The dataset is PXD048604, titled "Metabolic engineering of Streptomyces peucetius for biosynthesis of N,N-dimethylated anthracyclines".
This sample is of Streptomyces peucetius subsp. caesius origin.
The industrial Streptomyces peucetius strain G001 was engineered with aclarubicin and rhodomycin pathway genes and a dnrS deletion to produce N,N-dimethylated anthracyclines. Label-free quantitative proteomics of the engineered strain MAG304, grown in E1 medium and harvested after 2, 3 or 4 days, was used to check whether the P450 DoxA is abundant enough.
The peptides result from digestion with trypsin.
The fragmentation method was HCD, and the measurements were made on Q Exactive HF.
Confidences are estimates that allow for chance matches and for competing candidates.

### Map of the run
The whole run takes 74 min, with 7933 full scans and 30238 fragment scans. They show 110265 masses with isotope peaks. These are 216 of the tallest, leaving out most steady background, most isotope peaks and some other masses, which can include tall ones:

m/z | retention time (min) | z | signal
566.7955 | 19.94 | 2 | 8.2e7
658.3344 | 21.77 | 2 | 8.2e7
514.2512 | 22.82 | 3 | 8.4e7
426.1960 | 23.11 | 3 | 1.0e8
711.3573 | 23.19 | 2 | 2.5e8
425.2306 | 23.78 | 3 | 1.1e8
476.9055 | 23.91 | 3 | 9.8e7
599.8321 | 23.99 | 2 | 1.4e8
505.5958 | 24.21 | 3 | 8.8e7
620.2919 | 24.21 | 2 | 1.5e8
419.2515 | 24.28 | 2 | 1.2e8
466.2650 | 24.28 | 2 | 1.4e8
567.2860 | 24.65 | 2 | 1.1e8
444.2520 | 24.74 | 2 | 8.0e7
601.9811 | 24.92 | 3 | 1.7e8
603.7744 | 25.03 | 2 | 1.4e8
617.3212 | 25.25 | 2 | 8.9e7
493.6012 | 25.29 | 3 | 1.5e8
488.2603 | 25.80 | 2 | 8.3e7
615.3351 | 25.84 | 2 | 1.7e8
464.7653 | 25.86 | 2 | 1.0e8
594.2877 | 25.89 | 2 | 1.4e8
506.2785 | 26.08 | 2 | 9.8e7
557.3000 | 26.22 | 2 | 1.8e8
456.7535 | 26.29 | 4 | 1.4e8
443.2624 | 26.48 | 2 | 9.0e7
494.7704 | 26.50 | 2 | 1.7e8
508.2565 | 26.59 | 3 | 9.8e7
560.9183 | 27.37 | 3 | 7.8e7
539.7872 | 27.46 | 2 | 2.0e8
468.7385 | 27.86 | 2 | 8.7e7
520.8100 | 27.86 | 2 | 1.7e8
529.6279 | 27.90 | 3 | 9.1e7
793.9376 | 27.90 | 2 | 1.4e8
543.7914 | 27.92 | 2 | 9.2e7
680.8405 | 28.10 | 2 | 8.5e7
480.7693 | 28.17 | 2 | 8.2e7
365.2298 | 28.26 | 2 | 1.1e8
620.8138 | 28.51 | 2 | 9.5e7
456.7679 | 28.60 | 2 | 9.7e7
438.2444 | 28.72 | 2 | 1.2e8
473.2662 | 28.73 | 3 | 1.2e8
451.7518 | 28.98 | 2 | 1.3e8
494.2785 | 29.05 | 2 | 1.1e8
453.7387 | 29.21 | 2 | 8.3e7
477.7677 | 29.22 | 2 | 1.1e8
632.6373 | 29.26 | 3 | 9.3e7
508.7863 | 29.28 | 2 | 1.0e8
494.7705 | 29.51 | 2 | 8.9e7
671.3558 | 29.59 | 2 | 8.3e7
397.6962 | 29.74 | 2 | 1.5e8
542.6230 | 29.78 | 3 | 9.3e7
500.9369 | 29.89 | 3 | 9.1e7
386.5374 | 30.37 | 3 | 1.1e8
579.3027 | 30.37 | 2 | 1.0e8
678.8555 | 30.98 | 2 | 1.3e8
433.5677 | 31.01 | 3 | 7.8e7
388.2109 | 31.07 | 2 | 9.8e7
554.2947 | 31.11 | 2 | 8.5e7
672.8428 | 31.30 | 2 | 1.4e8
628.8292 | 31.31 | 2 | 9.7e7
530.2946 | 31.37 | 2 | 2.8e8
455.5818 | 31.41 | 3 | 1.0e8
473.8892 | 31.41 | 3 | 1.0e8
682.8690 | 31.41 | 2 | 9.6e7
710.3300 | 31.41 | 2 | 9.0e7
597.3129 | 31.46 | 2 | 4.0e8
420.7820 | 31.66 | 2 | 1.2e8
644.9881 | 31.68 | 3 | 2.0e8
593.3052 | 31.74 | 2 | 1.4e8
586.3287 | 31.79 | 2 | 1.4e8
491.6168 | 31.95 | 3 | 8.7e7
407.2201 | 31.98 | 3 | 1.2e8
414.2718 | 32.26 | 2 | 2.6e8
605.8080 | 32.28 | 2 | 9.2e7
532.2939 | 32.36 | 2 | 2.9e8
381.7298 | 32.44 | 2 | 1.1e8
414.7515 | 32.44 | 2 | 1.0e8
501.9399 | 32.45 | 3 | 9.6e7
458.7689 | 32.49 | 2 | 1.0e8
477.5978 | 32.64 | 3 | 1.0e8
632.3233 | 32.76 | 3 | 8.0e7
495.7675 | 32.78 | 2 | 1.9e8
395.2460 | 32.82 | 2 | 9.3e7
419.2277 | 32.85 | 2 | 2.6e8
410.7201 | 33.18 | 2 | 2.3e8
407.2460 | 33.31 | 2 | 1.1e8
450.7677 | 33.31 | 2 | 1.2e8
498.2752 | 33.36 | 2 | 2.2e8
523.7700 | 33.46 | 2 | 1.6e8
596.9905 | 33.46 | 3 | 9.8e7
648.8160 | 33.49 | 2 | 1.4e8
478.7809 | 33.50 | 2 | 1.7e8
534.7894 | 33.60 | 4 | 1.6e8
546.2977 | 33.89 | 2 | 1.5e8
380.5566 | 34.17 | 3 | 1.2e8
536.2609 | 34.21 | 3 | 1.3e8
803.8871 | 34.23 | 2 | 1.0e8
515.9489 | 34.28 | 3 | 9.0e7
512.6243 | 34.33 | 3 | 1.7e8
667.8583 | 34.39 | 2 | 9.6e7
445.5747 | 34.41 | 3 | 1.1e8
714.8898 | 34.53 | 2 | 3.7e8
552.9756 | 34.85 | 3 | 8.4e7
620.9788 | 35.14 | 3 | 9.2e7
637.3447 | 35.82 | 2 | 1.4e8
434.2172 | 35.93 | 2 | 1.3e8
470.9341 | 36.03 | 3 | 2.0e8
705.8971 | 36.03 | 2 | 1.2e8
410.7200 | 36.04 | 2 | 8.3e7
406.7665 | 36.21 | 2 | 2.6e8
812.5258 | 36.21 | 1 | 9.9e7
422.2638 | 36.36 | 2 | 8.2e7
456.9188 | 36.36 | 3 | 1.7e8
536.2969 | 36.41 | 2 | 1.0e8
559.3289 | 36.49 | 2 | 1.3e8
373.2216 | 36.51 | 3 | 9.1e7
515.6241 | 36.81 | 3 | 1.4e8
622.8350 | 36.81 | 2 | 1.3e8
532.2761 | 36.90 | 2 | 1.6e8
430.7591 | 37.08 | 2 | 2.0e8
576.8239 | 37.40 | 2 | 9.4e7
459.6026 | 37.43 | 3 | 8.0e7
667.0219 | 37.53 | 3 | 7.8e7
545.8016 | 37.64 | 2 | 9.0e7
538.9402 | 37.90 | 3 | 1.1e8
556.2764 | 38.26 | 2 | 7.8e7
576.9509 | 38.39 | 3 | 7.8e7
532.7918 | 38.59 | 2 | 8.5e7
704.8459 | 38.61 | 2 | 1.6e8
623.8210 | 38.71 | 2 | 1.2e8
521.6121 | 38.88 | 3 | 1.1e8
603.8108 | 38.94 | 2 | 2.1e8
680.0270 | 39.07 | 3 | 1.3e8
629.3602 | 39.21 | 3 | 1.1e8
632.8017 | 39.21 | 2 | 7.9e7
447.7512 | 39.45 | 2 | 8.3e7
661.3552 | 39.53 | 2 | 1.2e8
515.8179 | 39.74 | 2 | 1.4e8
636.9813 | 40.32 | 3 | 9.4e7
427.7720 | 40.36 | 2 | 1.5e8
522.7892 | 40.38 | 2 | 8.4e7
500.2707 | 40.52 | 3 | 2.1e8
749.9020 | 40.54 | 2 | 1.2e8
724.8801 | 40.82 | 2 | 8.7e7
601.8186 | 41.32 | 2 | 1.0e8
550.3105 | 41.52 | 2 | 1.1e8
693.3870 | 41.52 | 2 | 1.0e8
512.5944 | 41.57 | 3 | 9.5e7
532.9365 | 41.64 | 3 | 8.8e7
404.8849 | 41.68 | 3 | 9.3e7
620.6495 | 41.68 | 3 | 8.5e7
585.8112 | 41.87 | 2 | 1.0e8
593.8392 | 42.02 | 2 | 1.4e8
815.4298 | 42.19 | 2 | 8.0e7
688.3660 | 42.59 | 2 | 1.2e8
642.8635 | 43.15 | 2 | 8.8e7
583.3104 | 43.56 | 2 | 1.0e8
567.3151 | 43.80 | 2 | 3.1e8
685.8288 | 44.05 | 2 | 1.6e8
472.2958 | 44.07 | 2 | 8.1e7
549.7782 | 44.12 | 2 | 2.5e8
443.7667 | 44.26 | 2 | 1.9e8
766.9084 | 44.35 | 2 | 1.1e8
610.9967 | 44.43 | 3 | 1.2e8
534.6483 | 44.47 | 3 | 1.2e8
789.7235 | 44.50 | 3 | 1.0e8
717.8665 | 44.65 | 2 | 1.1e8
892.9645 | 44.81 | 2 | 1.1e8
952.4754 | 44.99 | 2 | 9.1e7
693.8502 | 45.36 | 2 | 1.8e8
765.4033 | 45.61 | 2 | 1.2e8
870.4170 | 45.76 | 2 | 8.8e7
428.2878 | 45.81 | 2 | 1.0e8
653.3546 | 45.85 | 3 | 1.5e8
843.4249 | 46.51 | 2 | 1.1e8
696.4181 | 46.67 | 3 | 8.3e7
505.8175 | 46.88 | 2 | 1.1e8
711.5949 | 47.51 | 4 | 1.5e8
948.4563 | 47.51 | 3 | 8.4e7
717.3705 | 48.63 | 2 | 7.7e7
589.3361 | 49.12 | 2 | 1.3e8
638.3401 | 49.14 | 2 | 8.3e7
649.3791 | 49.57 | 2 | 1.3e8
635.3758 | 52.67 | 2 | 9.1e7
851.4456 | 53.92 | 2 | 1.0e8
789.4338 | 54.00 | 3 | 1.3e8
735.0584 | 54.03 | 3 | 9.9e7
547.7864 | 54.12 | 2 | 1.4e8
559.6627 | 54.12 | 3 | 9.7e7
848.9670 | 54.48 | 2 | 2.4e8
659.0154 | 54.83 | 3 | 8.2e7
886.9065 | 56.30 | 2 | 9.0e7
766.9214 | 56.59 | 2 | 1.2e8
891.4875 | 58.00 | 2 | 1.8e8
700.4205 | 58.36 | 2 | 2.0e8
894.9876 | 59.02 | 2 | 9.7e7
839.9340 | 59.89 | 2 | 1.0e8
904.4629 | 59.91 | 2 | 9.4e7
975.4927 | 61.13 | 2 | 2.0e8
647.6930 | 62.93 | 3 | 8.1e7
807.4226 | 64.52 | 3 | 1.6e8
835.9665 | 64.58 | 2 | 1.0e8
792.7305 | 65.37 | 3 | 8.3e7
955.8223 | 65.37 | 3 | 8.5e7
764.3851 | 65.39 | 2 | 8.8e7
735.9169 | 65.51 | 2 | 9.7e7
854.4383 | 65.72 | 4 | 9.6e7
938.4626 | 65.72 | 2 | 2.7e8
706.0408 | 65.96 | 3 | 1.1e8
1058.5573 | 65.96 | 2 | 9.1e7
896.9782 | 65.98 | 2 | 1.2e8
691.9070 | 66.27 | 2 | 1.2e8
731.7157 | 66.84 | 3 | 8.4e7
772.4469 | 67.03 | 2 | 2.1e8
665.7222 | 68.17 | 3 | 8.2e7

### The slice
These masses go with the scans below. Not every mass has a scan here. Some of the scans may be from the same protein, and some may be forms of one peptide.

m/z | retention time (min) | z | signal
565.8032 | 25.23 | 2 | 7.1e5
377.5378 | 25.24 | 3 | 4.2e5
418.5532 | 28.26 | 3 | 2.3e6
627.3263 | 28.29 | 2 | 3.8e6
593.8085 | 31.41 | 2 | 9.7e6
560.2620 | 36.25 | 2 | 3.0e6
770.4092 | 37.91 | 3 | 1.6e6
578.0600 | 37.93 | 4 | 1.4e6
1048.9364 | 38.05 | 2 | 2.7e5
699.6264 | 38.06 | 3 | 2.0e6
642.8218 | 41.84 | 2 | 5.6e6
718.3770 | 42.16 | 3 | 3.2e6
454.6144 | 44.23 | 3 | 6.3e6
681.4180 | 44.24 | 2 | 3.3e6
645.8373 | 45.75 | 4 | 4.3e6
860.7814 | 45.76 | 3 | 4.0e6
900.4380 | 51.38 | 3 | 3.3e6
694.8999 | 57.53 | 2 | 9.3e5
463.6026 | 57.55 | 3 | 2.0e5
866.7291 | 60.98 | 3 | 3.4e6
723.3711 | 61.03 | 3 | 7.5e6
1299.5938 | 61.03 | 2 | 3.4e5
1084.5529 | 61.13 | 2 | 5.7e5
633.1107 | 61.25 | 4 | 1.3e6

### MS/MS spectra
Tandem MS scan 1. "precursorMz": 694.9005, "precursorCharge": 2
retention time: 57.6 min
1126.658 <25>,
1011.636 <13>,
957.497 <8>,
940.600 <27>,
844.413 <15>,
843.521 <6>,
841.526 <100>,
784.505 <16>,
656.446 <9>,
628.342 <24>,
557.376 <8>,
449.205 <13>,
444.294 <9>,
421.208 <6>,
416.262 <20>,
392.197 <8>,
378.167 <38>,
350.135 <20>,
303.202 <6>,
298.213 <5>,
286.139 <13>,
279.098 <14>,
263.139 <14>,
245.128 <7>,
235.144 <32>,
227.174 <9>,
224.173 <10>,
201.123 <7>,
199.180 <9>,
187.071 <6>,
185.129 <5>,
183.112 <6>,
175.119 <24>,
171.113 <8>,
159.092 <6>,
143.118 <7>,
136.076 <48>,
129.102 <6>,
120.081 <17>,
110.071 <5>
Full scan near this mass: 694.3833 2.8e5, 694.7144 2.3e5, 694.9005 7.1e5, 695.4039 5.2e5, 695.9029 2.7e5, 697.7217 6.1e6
Ions assigned: y1 +R (175.119), y4 +GLV (444.294), y5 +L (557.376), y6 +V (656.446), y8 +GA (784.505), y9 +G (841.526), y10 +V (940.600), y11 +A (1011.636), y12 +D (1126.658), b2 +VY (263.139), b3 +D (378.167), b4 +A (449.205), b2-H2O (245.128), a2 (235.144), a4 (421.208), int. AV-CO (143.118), int. AV (171.113), int. DA (187.071), int. YD (279.098), int. DAV (286.139), int. YDA (350.135), imm(Y) (136.076)
ID: VYDAVGGAVLGLVR, probability 99%
Apparently also in the isolation window: LLAALTEAGGQVLSEPDGALR [z=3] - b2 (227.174), b3 (298.213), y4 (416.262), y6 (628.342), y8 (844.413), y9 (957.497)

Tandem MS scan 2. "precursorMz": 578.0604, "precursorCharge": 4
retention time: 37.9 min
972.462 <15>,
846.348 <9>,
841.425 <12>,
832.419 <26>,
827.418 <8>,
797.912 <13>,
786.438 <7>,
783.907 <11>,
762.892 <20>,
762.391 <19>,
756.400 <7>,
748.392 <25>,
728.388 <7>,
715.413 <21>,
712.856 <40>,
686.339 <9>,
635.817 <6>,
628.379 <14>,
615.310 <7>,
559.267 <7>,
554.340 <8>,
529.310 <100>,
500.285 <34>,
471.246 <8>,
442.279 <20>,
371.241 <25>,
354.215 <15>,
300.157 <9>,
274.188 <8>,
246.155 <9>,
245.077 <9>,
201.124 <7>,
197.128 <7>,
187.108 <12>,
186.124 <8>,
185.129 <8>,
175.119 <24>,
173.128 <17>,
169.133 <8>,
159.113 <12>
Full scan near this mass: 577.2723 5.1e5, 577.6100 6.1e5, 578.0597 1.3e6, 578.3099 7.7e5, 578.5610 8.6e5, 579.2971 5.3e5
Ions assigned: y1 +R (175.119), y2 +V (274.188), y3 +P (371.241), y3^2+ (186.124), y4 +A (442.279), y5 +S (529.310), y6 +V (628.379), y7 +S (715.413), b4 (471.246), b5^2+ +Q (300.157), b6 +S (686.339), b11^2+ (635.817), b13^2+ +PG (712.856), b14^2+ +V (762.391), b15^2+ +A (797.912), b16^2+ +S (841.425), y3-NH3 (354.215), b16-H2O^2+ (832.419), int. SV-CO (159.113), int. PV-CO (169.133), int. SI-CO (173.128), int. SV (187.108), int. PV (197.128), int. SI (201.124), b14^2+ isotope (762.892)
ID: RGWAQSIGEREPGVASVSAPVR, probability 99%

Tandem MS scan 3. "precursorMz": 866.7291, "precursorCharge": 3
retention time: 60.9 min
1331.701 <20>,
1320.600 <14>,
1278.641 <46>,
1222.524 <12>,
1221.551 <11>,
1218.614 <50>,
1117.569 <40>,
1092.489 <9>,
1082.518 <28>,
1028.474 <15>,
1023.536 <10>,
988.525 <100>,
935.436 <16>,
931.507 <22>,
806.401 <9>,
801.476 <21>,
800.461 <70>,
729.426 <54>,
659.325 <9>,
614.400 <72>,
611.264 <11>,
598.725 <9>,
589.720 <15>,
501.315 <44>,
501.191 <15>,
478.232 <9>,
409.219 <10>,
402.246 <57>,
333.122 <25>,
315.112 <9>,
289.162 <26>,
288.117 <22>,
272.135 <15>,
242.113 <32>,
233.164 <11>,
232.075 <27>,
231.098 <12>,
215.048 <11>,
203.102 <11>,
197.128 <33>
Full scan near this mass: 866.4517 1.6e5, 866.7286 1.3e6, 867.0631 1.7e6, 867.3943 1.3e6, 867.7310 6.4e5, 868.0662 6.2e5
Ions assigned: y2 +NR (289.162), y3 +I (402.246), y4 +V (501.315), y5 +L (614.400), y6 +D (729.426), y7 +A (800.461), y8 +M (931.507), y9 +G (988.525), y10 +E (1117.569), y11 +T (1218.614), y12 +L (1331.701), b2 +AC[+57.0215] (232.075), b3 +T (333.122), y2-NH3 (272.135), b3-H2O (315.112), b4-H2O (501.191), int. TE-CO (203.102), int. TE (231.098), int. TEG (288.117)
ID: AC[+57.0215]TWSGGC[+57.0215]TNTALTEGMADLVINR, probability 99%
Apparently also in the isolation window: KAGTSVDFDGNEVPVFGTVAEAMEK [z=3] - y4 (478.232), b8 (806.401), y10 (1082.518), y12 (1278.641), b13 (1320.600)

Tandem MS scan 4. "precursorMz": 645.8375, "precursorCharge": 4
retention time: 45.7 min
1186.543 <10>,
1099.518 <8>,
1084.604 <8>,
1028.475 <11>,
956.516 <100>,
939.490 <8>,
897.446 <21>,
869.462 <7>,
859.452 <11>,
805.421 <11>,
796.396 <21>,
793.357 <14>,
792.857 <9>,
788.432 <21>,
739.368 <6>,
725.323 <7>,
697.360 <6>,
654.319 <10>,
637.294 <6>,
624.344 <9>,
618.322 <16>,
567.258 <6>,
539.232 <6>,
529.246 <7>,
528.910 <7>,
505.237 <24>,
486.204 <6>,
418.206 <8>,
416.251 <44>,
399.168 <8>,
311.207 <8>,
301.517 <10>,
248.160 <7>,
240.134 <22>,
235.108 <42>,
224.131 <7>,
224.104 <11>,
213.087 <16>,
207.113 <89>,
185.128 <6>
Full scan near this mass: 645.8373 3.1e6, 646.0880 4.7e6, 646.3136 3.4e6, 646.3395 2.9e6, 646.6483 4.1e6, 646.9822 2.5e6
Ions assigned: y4 (418.206), y5 +S (505.237), y6 +L (618.322), y8 +GI (788.432), y9 +A (859.452), y10 +P (956.516), y11 +K (1084.604), y16^2+ (805.421), y17^2+ +K (869.462), b2 +AY (235.108), y10-NH3 (939.490), a2 (207.113), int. PD (213.087)
ID: AYVSAFGFKGPDQQKPAGILSGGER, probability 90%
Apparently also in the isolation window: ALPAPDWSAMTGDAHPATK [z=3] - b2 (185.128), y2 (248.160), y4 (416.251), y6 (624.344), y8 (796.396), y9 (897.446), y11 (1099.518)

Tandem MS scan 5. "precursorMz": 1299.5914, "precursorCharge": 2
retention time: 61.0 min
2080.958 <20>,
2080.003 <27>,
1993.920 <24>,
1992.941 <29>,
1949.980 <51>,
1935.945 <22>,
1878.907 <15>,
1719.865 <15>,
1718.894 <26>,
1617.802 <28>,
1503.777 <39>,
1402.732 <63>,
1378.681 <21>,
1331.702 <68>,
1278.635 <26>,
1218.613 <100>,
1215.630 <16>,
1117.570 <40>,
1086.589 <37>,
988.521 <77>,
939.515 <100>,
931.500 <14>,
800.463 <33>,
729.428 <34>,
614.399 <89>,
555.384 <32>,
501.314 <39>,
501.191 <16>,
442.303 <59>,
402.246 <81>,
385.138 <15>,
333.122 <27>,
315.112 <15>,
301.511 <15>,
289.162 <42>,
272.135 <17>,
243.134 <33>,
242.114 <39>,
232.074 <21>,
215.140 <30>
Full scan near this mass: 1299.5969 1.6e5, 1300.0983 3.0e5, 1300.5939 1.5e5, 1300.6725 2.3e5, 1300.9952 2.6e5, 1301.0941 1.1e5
Same neutral mass as scan 3, in a different charge state and at about the same time. Shared peaks include that scan's y5, y6, y7, y8, y9, y10, y11 and y12.
Ions assigned: y2 +NR (289.162), y3 +I (402.246), y4 +V (501.314), y5 +L (614.399), y6 +D (729.428), y7 +A (800.463), y8 +M (931.500), y9 +G (988.521), y10 +E (1117.570), y11 +T (1218.613), y12 +L (1331.702), y13 +A (1402.732), y14 +T (1503.777), y15 +N (1617.802), y16 +T (1718.894), y17 +C[+57.0215] (1878.907), y18 +G (1935.945), y19 +G (1992.941), y20 +S (2080.003), b2 +AC[+57.0215] (232.074), b3 +T (333.122), y2-NH3 (272.135), b3-H2O (315.112), b4-H2O (501.191), int. LT (215.140)
ID: AC[+57.0215]TWSGGC[+57.0215]TNTALTEGMADLVINR, probability 99%

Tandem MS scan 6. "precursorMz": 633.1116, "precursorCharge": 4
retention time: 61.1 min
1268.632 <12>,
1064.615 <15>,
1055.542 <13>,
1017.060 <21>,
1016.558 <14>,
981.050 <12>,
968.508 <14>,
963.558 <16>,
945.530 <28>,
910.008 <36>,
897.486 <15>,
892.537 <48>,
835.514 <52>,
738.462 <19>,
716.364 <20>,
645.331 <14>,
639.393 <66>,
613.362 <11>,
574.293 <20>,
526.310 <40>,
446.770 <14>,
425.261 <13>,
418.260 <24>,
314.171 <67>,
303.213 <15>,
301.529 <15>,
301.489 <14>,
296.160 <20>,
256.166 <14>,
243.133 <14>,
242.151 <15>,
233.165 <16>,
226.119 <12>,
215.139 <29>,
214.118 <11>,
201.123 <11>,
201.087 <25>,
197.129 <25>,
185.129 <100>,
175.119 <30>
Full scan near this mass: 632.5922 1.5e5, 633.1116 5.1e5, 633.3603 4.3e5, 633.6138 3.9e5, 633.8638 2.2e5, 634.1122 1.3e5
Ions assigned: y1 +R (175.119), y3 +HL (425.261), y4 +T (526.310), y5 +L (639.393), y6 +V (738.462), y7 +P (835.514), y7^2+ (418.260), y8 +G (892.537), y8^2+ (446.770), y10 +TA (1064.615), y17^2+ (910.008), y18^2+ +A (945.530), y19^2+ +A (981.050), y20^2+ +A (1016.558), b2 +LA (185.129), b3 +E (314.171), b3-H2O (296.160), int. PV (197.129), int. AE (201.087), int. AAA (214.118), int. LT (215.139), int. AGP (226.119), int. EL (243.133), int. LAA (256.166), y20^2+ isotope (1017.060)
ID: LAELAAAAGEDRLLATAGPVLTHLR, probability 99%

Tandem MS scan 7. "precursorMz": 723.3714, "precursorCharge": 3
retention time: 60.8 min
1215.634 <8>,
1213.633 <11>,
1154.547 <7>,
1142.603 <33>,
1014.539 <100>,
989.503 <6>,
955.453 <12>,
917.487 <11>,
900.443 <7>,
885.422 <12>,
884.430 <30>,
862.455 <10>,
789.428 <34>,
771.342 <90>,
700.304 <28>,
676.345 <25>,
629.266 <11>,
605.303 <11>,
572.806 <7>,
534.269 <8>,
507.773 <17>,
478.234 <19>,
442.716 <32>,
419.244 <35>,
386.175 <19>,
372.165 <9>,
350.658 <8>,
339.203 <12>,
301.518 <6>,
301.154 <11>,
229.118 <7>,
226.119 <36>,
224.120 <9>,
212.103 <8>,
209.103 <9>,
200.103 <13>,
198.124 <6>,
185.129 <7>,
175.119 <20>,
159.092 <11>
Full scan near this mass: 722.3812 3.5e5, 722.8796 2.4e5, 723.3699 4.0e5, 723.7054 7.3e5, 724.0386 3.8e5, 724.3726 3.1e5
Ions assigned: y1 +R (175.119), y3 +ML (419.244), y4 +D (534.269), y5 +A (605.303), y6 +A (676.345), y7 +L (789.428), y8 +Q (917.487), y9 +P (1014.539), y9^2+ (507.773), y11 +GA (1142.603), y12 +A (1213.633), b2 +AH (209.103), b3 +Y (372.165), b6 +ADA (629.266), b7 +A (700.304), b7^2+ (350.658), b8 +A (771.342), b8^2+ (386.175), b9 +L (884.430), b9^2+ (442.716), b10 +A (955.453), b10^2+ (478.234), b13 +AGA (1154.547), int. AL (185.129), int. PQ-CO (198.124), int. AAG (200.103), int. PQ (226.119), int. PQL (339.203)
ID: AHYADAAALAAGAPQLAADMLR, probability 99%

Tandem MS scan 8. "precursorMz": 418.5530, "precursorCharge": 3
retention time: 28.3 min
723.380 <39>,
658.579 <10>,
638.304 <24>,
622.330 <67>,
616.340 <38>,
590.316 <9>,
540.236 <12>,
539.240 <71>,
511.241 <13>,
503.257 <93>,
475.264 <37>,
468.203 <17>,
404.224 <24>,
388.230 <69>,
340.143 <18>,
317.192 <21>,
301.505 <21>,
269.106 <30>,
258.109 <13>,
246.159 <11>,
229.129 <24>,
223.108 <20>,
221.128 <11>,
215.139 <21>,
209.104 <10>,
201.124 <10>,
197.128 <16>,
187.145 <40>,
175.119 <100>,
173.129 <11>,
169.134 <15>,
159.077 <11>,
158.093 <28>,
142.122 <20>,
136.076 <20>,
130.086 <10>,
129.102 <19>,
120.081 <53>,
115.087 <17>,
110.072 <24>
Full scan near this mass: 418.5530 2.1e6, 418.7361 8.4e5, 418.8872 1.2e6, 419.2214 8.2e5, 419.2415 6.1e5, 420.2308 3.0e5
Ions assigned: y1 +R (175.119), y2 +A (246.159), y3 +A (317.192), y4 +A (388.230), y5 +D (503.257), y6 +I (616.340), b2 +MH (269.106), b3 +A (340.143), b4 +Q (468.203), b5 +A (539.240), b6 +V (638.304), y1-NH3 (158.093), y2-NH3 (229.129), a5 (511.241), int. HA (209.104), int. DAA (258.109), imm(H) (110.072)
ID: MHAQAVIDAAAR, probability 99%

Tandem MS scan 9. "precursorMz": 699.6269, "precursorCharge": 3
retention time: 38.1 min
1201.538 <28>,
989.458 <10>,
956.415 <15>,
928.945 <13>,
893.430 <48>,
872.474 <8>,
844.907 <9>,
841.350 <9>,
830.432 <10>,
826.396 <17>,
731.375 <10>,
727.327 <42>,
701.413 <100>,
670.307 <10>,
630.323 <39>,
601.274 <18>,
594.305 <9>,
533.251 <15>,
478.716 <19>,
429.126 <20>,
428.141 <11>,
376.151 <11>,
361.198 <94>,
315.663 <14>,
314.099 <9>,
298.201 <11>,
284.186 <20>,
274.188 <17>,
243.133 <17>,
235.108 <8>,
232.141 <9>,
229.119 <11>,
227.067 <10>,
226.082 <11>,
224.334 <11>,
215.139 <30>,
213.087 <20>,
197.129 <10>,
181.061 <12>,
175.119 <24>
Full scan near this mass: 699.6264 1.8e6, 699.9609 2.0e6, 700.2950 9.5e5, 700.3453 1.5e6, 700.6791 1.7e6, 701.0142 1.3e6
Ions assigned: y1 +R (175.119), y2 +W (361.198), y4 +GD (533.251), y5 +H (670.307), y6 +G (727.327), y7 +V (826.396), y8 +Y (989.458), y10 +PD (1201.538), y10^2+ (601.274), b2-H2O (226.082), b2-NH3 (227.067), b3-NH3 (314.099), b4-H2O (428.141), b4-NH3 (429.126), int. PDY (376.151)
ID: QDSDFSSEPDYVGHGDWR, probability 90%

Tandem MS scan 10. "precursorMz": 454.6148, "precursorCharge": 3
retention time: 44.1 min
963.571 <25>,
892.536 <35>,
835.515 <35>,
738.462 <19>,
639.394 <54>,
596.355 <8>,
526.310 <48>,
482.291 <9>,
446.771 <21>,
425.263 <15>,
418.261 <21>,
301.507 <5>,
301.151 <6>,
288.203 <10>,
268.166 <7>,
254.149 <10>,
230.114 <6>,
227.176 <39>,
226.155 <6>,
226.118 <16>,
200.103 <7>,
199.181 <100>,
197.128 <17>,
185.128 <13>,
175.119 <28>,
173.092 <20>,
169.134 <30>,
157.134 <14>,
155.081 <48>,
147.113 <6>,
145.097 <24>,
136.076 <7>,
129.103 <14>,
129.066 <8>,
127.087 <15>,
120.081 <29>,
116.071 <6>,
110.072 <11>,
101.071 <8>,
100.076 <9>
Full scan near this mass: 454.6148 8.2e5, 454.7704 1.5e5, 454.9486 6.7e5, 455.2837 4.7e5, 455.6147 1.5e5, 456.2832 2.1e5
Against scan 6, the neutral mass is about 1167.59 Da lighter. Shared peaks include that scan's y3, y4, y5, y6, y7, y7^2+, y8 and y8^2+.
Ions assigned: y1 +R (175.119), y2 +L (288.203), y3 +H (425.263), y4 +T (526.310), y5 +L (639.394), y6 +V (738.462), y7 +P (835.515), y7^2+ (418.261), y8 +G (892.536), y8^2+ (446.771), y9 +A (963.571), y9^2+ (482.291), b2 +LL (227.176), a2 (199.181), int. AG-CO (101.071), int. GP-CO (127.087), int. AG (129.066), int. AT-CO (145.097), int. GP (155.081), int. LA-CO (157.134), int. PV-CO (169.134), int. AT (173.092), int. LA (185.128), int. PV (197.128), int. AGP (226.118), int. TAG (230.114), int. GPV (254.149), int. ATAG (301.151), imm(H) (110.072)
ID: LLATAGPVLTHLR, probability 99%

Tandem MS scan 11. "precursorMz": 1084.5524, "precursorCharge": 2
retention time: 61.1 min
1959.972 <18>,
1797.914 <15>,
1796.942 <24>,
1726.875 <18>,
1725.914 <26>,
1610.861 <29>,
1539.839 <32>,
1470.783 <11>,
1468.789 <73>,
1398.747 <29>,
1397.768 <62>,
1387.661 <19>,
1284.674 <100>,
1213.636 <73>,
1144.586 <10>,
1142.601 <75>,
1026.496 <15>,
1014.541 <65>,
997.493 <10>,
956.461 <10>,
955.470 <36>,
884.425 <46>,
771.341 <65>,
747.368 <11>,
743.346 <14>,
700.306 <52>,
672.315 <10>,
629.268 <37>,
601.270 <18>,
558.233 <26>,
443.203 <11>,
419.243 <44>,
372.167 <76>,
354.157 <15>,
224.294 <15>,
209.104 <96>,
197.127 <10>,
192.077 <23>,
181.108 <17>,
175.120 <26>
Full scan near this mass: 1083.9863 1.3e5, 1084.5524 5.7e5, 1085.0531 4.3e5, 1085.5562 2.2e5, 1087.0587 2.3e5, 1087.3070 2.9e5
Same neutral mass as scan 7, in a different charge state and at about the same time. The peaks in common include scan 7's b8, b9, b10, y1, y3, y9, y11 and y12.
Ions assigned: y1 +R (175.120), y3 +ML (419.243), y9 (1014.541), y11 +GA (1142.601), y12 +A (1213.636), y13 +A (1284.674), y14 +L (1397.768), y15 +A (1468.789), y16 +A (1539.839), y17 +A (1610.861), y18 +D (1725.914), y19 +A (1796.942), y20 +Y (1959.972), b2 +AH (209.104), b3 +Y (372.167), b4 +A (443.203), b5 +D (558.233), b6 +A (629.268), b7 +A (700.306), b8 +A (771.341), b9 +L (884.425), b10 +A (955.470), b11 +A (1026.496), b21^2+ (997.493), b3-H2O (354.157), a2 (181.108), a6 (601.270), a7 (672.315), a8 (743.346)
ID: AHYADAAALAAGAPQLAADMLR, probability 99%

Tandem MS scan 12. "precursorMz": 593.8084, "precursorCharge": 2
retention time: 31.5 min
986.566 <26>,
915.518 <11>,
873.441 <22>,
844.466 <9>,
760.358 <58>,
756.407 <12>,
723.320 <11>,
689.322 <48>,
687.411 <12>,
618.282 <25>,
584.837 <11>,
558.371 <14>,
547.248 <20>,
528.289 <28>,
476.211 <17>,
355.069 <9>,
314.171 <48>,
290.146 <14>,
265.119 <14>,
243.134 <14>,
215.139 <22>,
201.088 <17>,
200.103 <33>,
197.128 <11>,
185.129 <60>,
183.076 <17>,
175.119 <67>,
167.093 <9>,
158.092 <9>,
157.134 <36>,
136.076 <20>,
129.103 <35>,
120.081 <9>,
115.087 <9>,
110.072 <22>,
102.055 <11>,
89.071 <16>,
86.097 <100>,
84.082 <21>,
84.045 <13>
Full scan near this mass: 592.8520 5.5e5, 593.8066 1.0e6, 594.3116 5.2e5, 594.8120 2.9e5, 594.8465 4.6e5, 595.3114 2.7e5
Against scan 6, this peptide measures about 1342.82 Da lighter. The peaks in common include that scan's b2, b3 and y1.
Ions assigned: y1 +R (175.119), y2 +D (290.146), y4 +GE (476.211), y5 +A (547.248), y6 +A (618.282), y7 +A (689.322), y8 +A (760.358), y9 +L (873.441), b2 +LA (185.129), b3 +E (314.171), y1-NH3 (158.092), a2 (157.134), int. AE-H2O (183.076), int. AAG (200.103), int. AE (201.088), int. EL-CO (215.139), int. EL (243.134), imm(E-H2O) (84.045), imm(L/I) (86.097), imm(E) (102.055)
ID: LAELAAAAGEDR, probability 99%

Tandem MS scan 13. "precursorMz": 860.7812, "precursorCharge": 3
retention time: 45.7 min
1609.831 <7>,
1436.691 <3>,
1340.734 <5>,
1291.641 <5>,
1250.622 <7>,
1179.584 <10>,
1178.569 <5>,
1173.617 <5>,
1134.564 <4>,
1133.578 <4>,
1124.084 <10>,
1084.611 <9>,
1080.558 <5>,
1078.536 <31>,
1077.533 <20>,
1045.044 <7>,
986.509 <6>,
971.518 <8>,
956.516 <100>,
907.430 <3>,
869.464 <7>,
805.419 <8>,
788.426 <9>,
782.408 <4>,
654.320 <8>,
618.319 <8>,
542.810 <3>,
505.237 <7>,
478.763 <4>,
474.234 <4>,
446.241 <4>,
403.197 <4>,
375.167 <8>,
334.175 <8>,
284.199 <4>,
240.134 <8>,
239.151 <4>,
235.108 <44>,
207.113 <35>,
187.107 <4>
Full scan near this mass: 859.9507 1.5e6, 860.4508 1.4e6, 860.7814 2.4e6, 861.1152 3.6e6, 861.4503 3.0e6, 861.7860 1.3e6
Same neutral mass as scan 4, in a different charge state and at about the same time. Recurring here: that scan's b2, y5, y6, y8, y10, y11, y16^2+ and y17^2+.
Ions assigned: y5 (505.237), y6 +L (618.319), y8 +GI (788.426), y10 +PA (956.516), y10^2+ (478.763), y11 +K (1084.611), y11^2+ (542.810), y13 +QQ (1340.734), y16 +GPD (1609.831), y16^2+ (805.419), y17^2+ +K (869.464), y20^2+ +FGF (1045.044), y21^2+ +A (1080.558), y22^2+ +S (1124.084), y23^2+ +V (1173.617), b2 +AY (235.108), b3 +V (334.175), b4-H2O (403.197), b5-H2O (474.234), a2 (207.113), int. VS (187.107), int. GIL (284.199)
ID: AYVSAFGFKGPDQQKPAGILSGGER, probability 99%

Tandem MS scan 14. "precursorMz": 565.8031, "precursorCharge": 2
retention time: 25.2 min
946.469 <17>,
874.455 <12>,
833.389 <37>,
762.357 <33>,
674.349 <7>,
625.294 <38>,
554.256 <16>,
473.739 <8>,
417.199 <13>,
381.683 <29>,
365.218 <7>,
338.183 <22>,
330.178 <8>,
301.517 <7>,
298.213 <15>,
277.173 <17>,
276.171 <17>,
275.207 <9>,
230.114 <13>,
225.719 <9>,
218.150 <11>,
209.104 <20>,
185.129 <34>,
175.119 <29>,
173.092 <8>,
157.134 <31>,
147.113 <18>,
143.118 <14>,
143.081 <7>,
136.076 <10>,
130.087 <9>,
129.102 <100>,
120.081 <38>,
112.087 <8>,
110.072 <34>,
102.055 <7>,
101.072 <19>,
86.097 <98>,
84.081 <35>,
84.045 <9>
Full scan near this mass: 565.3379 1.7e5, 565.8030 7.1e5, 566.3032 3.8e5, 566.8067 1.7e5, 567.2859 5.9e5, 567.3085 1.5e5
Ions assigned: y1 +R (175.119), y2 +Y (338.183), y4 +SE (554.256), y5 +A (625.294), y6 +H (762.357), y6^2+ (381.683), y7 +A (833.389), y7^2+ (417.199), y8 +I (946.469), y8^2+ (473.739), b2 +AL (185.129), b3 +I (298.213), a2 (157.134), int. AH (209.104), imm(E-H2O) (84.045), imm(L/I) (86.097), imm(E) (102.055), imm(H) (110.072), imm(R-NH3) (112.087), imm(Y) (136.076)
ID: ALIAHASEYR, probability 99%

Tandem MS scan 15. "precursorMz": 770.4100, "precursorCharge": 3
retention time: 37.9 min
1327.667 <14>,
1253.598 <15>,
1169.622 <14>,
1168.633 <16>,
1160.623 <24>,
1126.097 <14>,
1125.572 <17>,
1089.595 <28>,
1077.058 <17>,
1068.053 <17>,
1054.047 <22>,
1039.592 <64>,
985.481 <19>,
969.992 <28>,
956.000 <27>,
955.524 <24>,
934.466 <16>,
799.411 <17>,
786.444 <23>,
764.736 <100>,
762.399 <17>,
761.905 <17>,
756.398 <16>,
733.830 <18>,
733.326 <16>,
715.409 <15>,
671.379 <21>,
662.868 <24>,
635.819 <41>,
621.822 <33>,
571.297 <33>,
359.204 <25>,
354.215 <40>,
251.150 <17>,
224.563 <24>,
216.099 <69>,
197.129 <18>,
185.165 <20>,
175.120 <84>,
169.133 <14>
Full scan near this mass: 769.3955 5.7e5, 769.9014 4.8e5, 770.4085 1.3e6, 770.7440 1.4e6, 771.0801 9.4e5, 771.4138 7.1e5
Same neutral mass as scan 2, at another charge and at about the same time. The peaks in common include that scan's b11^2+, b14^2+, y1 and y7.
Ions assigned: y1 +R (175.120), y7 (715.409), y8 +A (786.444), y11 +PGV (1039.592), y12 +E (1168.633), y13^2+ +R (662.868), y19^2+ (955.524), y21^2+ +GW (1077.058), b7 (799.411), b9 +GE (985.481), b10^2+ +R (571.297), b11^2+ +E (635.819), b14^2+ +PGV (762.399), b18^2+ (934.466), b19^2+ +A (969.992), b21^2+ +PV (1068.053), y3-NH3 (354.215), b11-NH3 (1253.598), p-NH3^3+ (764.736), int. PV-CO (169.133), int. PV (197.129), int. QS (216.099)
ID: RGWAQSIGEREPGVASVSAPVR, probability 99%

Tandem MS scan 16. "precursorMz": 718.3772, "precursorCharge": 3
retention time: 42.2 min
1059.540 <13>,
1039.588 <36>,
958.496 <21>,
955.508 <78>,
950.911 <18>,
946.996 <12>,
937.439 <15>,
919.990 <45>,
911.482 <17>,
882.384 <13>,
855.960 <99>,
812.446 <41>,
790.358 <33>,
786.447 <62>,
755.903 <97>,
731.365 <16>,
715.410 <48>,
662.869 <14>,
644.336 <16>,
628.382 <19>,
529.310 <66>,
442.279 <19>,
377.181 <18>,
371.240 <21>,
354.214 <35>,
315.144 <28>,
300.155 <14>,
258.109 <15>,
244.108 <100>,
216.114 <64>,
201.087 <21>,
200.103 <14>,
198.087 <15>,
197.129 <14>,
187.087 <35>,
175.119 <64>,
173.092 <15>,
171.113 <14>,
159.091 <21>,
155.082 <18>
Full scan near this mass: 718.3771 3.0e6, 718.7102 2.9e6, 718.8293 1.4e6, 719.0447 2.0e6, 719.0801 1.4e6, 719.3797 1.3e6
Against scan 15, this peptide measures about 156.10 Da lighter. The peaks in common include scan 15's y1, y7, y8, y11, y13^2+ and y19^2+.
Ions assigned: y1 +R (175.119), y3 +PV (371.240), y4 +A (442.279), y5 +S (529.310), y6 +V (628.382), y7 +S (715.410), y8 +A (786.447), y11 +PGV (1039.588), y13^2+ +RE (662.869), y15^2+ +GE (755.903), y16^2+ +I (812.446), y17^2+ +S (855.960), y18^2+ +Q (919.990), y19^2+ +A (955.508), b2 +GW (244.108), b3 +A (315.144), y3-NH3 (354.214), y18-NH3^2+ (911.482), y19-NH3^2+ (946.996), a2 (216.114), int. PG (155.082), int. IG (171.113), int. PV (197.129), int. AQ (200.103), int. IGE (300.155), imm(W) (159.091)
ID: GWAQSIGEREPGVASVSAPVR, probability 99%

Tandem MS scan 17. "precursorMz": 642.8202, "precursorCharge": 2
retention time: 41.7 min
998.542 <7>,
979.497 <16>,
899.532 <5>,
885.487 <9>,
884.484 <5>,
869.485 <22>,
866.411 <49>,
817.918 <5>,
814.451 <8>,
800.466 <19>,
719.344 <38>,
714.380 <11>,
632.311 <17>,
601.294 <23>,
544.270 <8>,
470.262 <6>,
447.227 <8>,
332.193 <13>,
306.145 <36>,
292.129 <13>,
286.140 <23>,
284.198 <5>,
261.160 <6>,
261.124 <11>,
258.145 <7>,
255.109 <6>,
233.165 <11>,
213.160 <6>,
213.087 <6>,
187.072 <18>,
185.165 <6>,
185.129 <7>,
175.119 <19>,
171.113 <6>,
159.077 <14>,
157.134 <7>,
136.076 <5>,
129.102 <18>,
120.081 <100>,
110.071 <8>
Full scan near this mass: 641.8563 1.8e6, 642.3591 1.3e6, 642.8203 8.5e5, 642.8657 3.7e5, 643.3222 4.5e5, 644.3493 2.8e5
Ions assigned: y1 +R (175.119), y4 +GSQ (447.227), y6 +GQ (632.311), y7 +S (719.344), y8 +F (866.411), y9 +L (979.497), b2 +TG (159.077), b3 +F (306.145), int. FL-CO (233.165), int. FL (261.160), int. FSG (292.129), imm(F) (120.081)
ID: TGFLFSGQGSQR, probability 99%

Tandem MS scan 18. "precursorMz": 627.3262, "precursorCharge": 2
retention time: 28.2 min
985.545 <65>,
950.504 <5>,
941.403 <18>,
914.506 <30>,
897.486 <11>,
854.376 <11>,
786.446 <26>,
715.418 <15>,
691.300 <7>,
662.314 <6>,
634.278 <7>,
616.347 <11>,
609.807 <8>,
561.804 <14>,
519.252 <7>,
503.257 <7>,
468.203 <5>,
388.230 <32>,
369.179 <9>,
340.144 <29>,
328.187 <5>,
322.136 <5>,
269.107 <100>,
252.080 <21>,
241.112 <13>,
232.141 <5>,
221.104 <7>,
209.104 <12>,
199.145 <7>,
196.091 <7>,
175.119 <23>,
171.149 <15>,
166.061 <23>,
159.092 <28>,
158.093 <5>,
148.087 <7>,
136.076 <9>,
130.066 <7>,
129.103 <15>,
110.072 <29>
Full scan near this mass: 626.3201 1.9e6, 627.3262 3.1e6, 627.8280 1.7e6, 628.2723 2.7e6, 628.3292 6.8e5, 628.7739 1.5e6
Same neutral mass as scan 8, at another charge and at about the same time. Recurring here: scan 8's b2, b3, b4, y1, y4, y5 and y6.
Ions assigned: y1 +R (175.119), y4 +AAA (388.230), y5 +D (503.257), y6 +I (616.347), y8 +AV (786.446), y9 +Q (914.506), y10 +A (985.545), y11^2+ +H (561.804), b2 +MH (269.107), b3 +A (340.144), b4 +Q (468.203), y1-NH3 (158.093), y9-NH3 (897.486), b3-H2O (322.136), a2 (241.112), int. HA (209.104), int. VID (328.187), imm(H) (110.072)
ID: MHAQAVIDAAAR, probability 99%

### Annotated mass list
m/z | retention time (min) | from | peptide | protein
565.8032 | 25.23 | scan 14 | ALIAHASEYR | -
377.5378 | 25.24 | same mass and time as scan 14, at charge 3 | ALIAHASEYR | -
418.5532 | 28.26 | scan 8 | MHAQAVIDAAAR | ndgR
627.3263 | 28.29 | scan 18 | MHAQAVIDAAAR | ndgR
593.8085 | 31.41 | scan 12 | LAELAAAAGEDR | ndgR
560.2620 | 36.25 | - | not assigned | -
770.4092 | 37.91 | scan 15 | RGWAQSIGEREPGVASVSAPVR | ndgR
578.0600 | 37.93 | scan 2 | RGWAQSIGEREPGVASVSAPVR | ndgR
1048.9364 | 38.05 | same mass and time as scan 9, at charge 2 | QDSDFSSEPDYVGHGDWR | -
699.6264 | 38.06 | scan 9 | QDSDFSSEPDYVGHGDWR | -
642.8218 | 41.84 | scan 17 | TGFLFSGQGSQR | -
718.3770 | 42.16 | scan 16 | GWAQSIGEREPGVASVSAPVR | ndgR
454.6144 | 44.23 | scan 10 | LLATAGPVLTHLR | ndgR
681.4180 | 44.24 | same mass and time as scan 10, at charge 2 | LLATAGPVLTHLR | ndgR
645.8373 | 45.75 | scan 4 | AYVSAFGFKGPDQQKPAGILSGGER | -
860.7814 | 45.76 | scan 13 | AYVSAFGFKGPDQQKPAGILSGGER | -
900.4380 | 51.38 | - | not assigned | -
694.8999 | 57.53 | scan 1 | VYDAVGGAVLGLVR | -
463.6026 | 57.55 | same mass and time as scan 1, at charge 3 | VYDAVGGAVLGLVR | -
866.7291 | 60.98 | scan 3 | AC[+57.0215]TWSGGC[+57.0215]TNTALTEGMADLVINR | -
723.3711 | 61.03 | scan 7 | AHYADAAALAAGAPQLAADMLR | -
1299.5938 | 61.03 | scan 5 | AC[+57.0215]TWSGGC[+57.0215]TNTALTEGMADLVINR | -
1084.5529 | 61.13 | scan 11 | AHYADAAALAAGAPQLAADMLR | -
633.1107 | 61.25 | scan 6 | LAELAAAAGEDRLLATAGPVLTHLR | ndgR

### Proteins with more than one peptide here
- Scans 2, 6, 8, 10, 12, 15, 16 and 18: 6 peptides of IclR family transcriptional regulator NdgR (ndgR, A0ABY6IFK5). These scans cover residues 68-92, 171-192 and 218-229 of its 238 residues.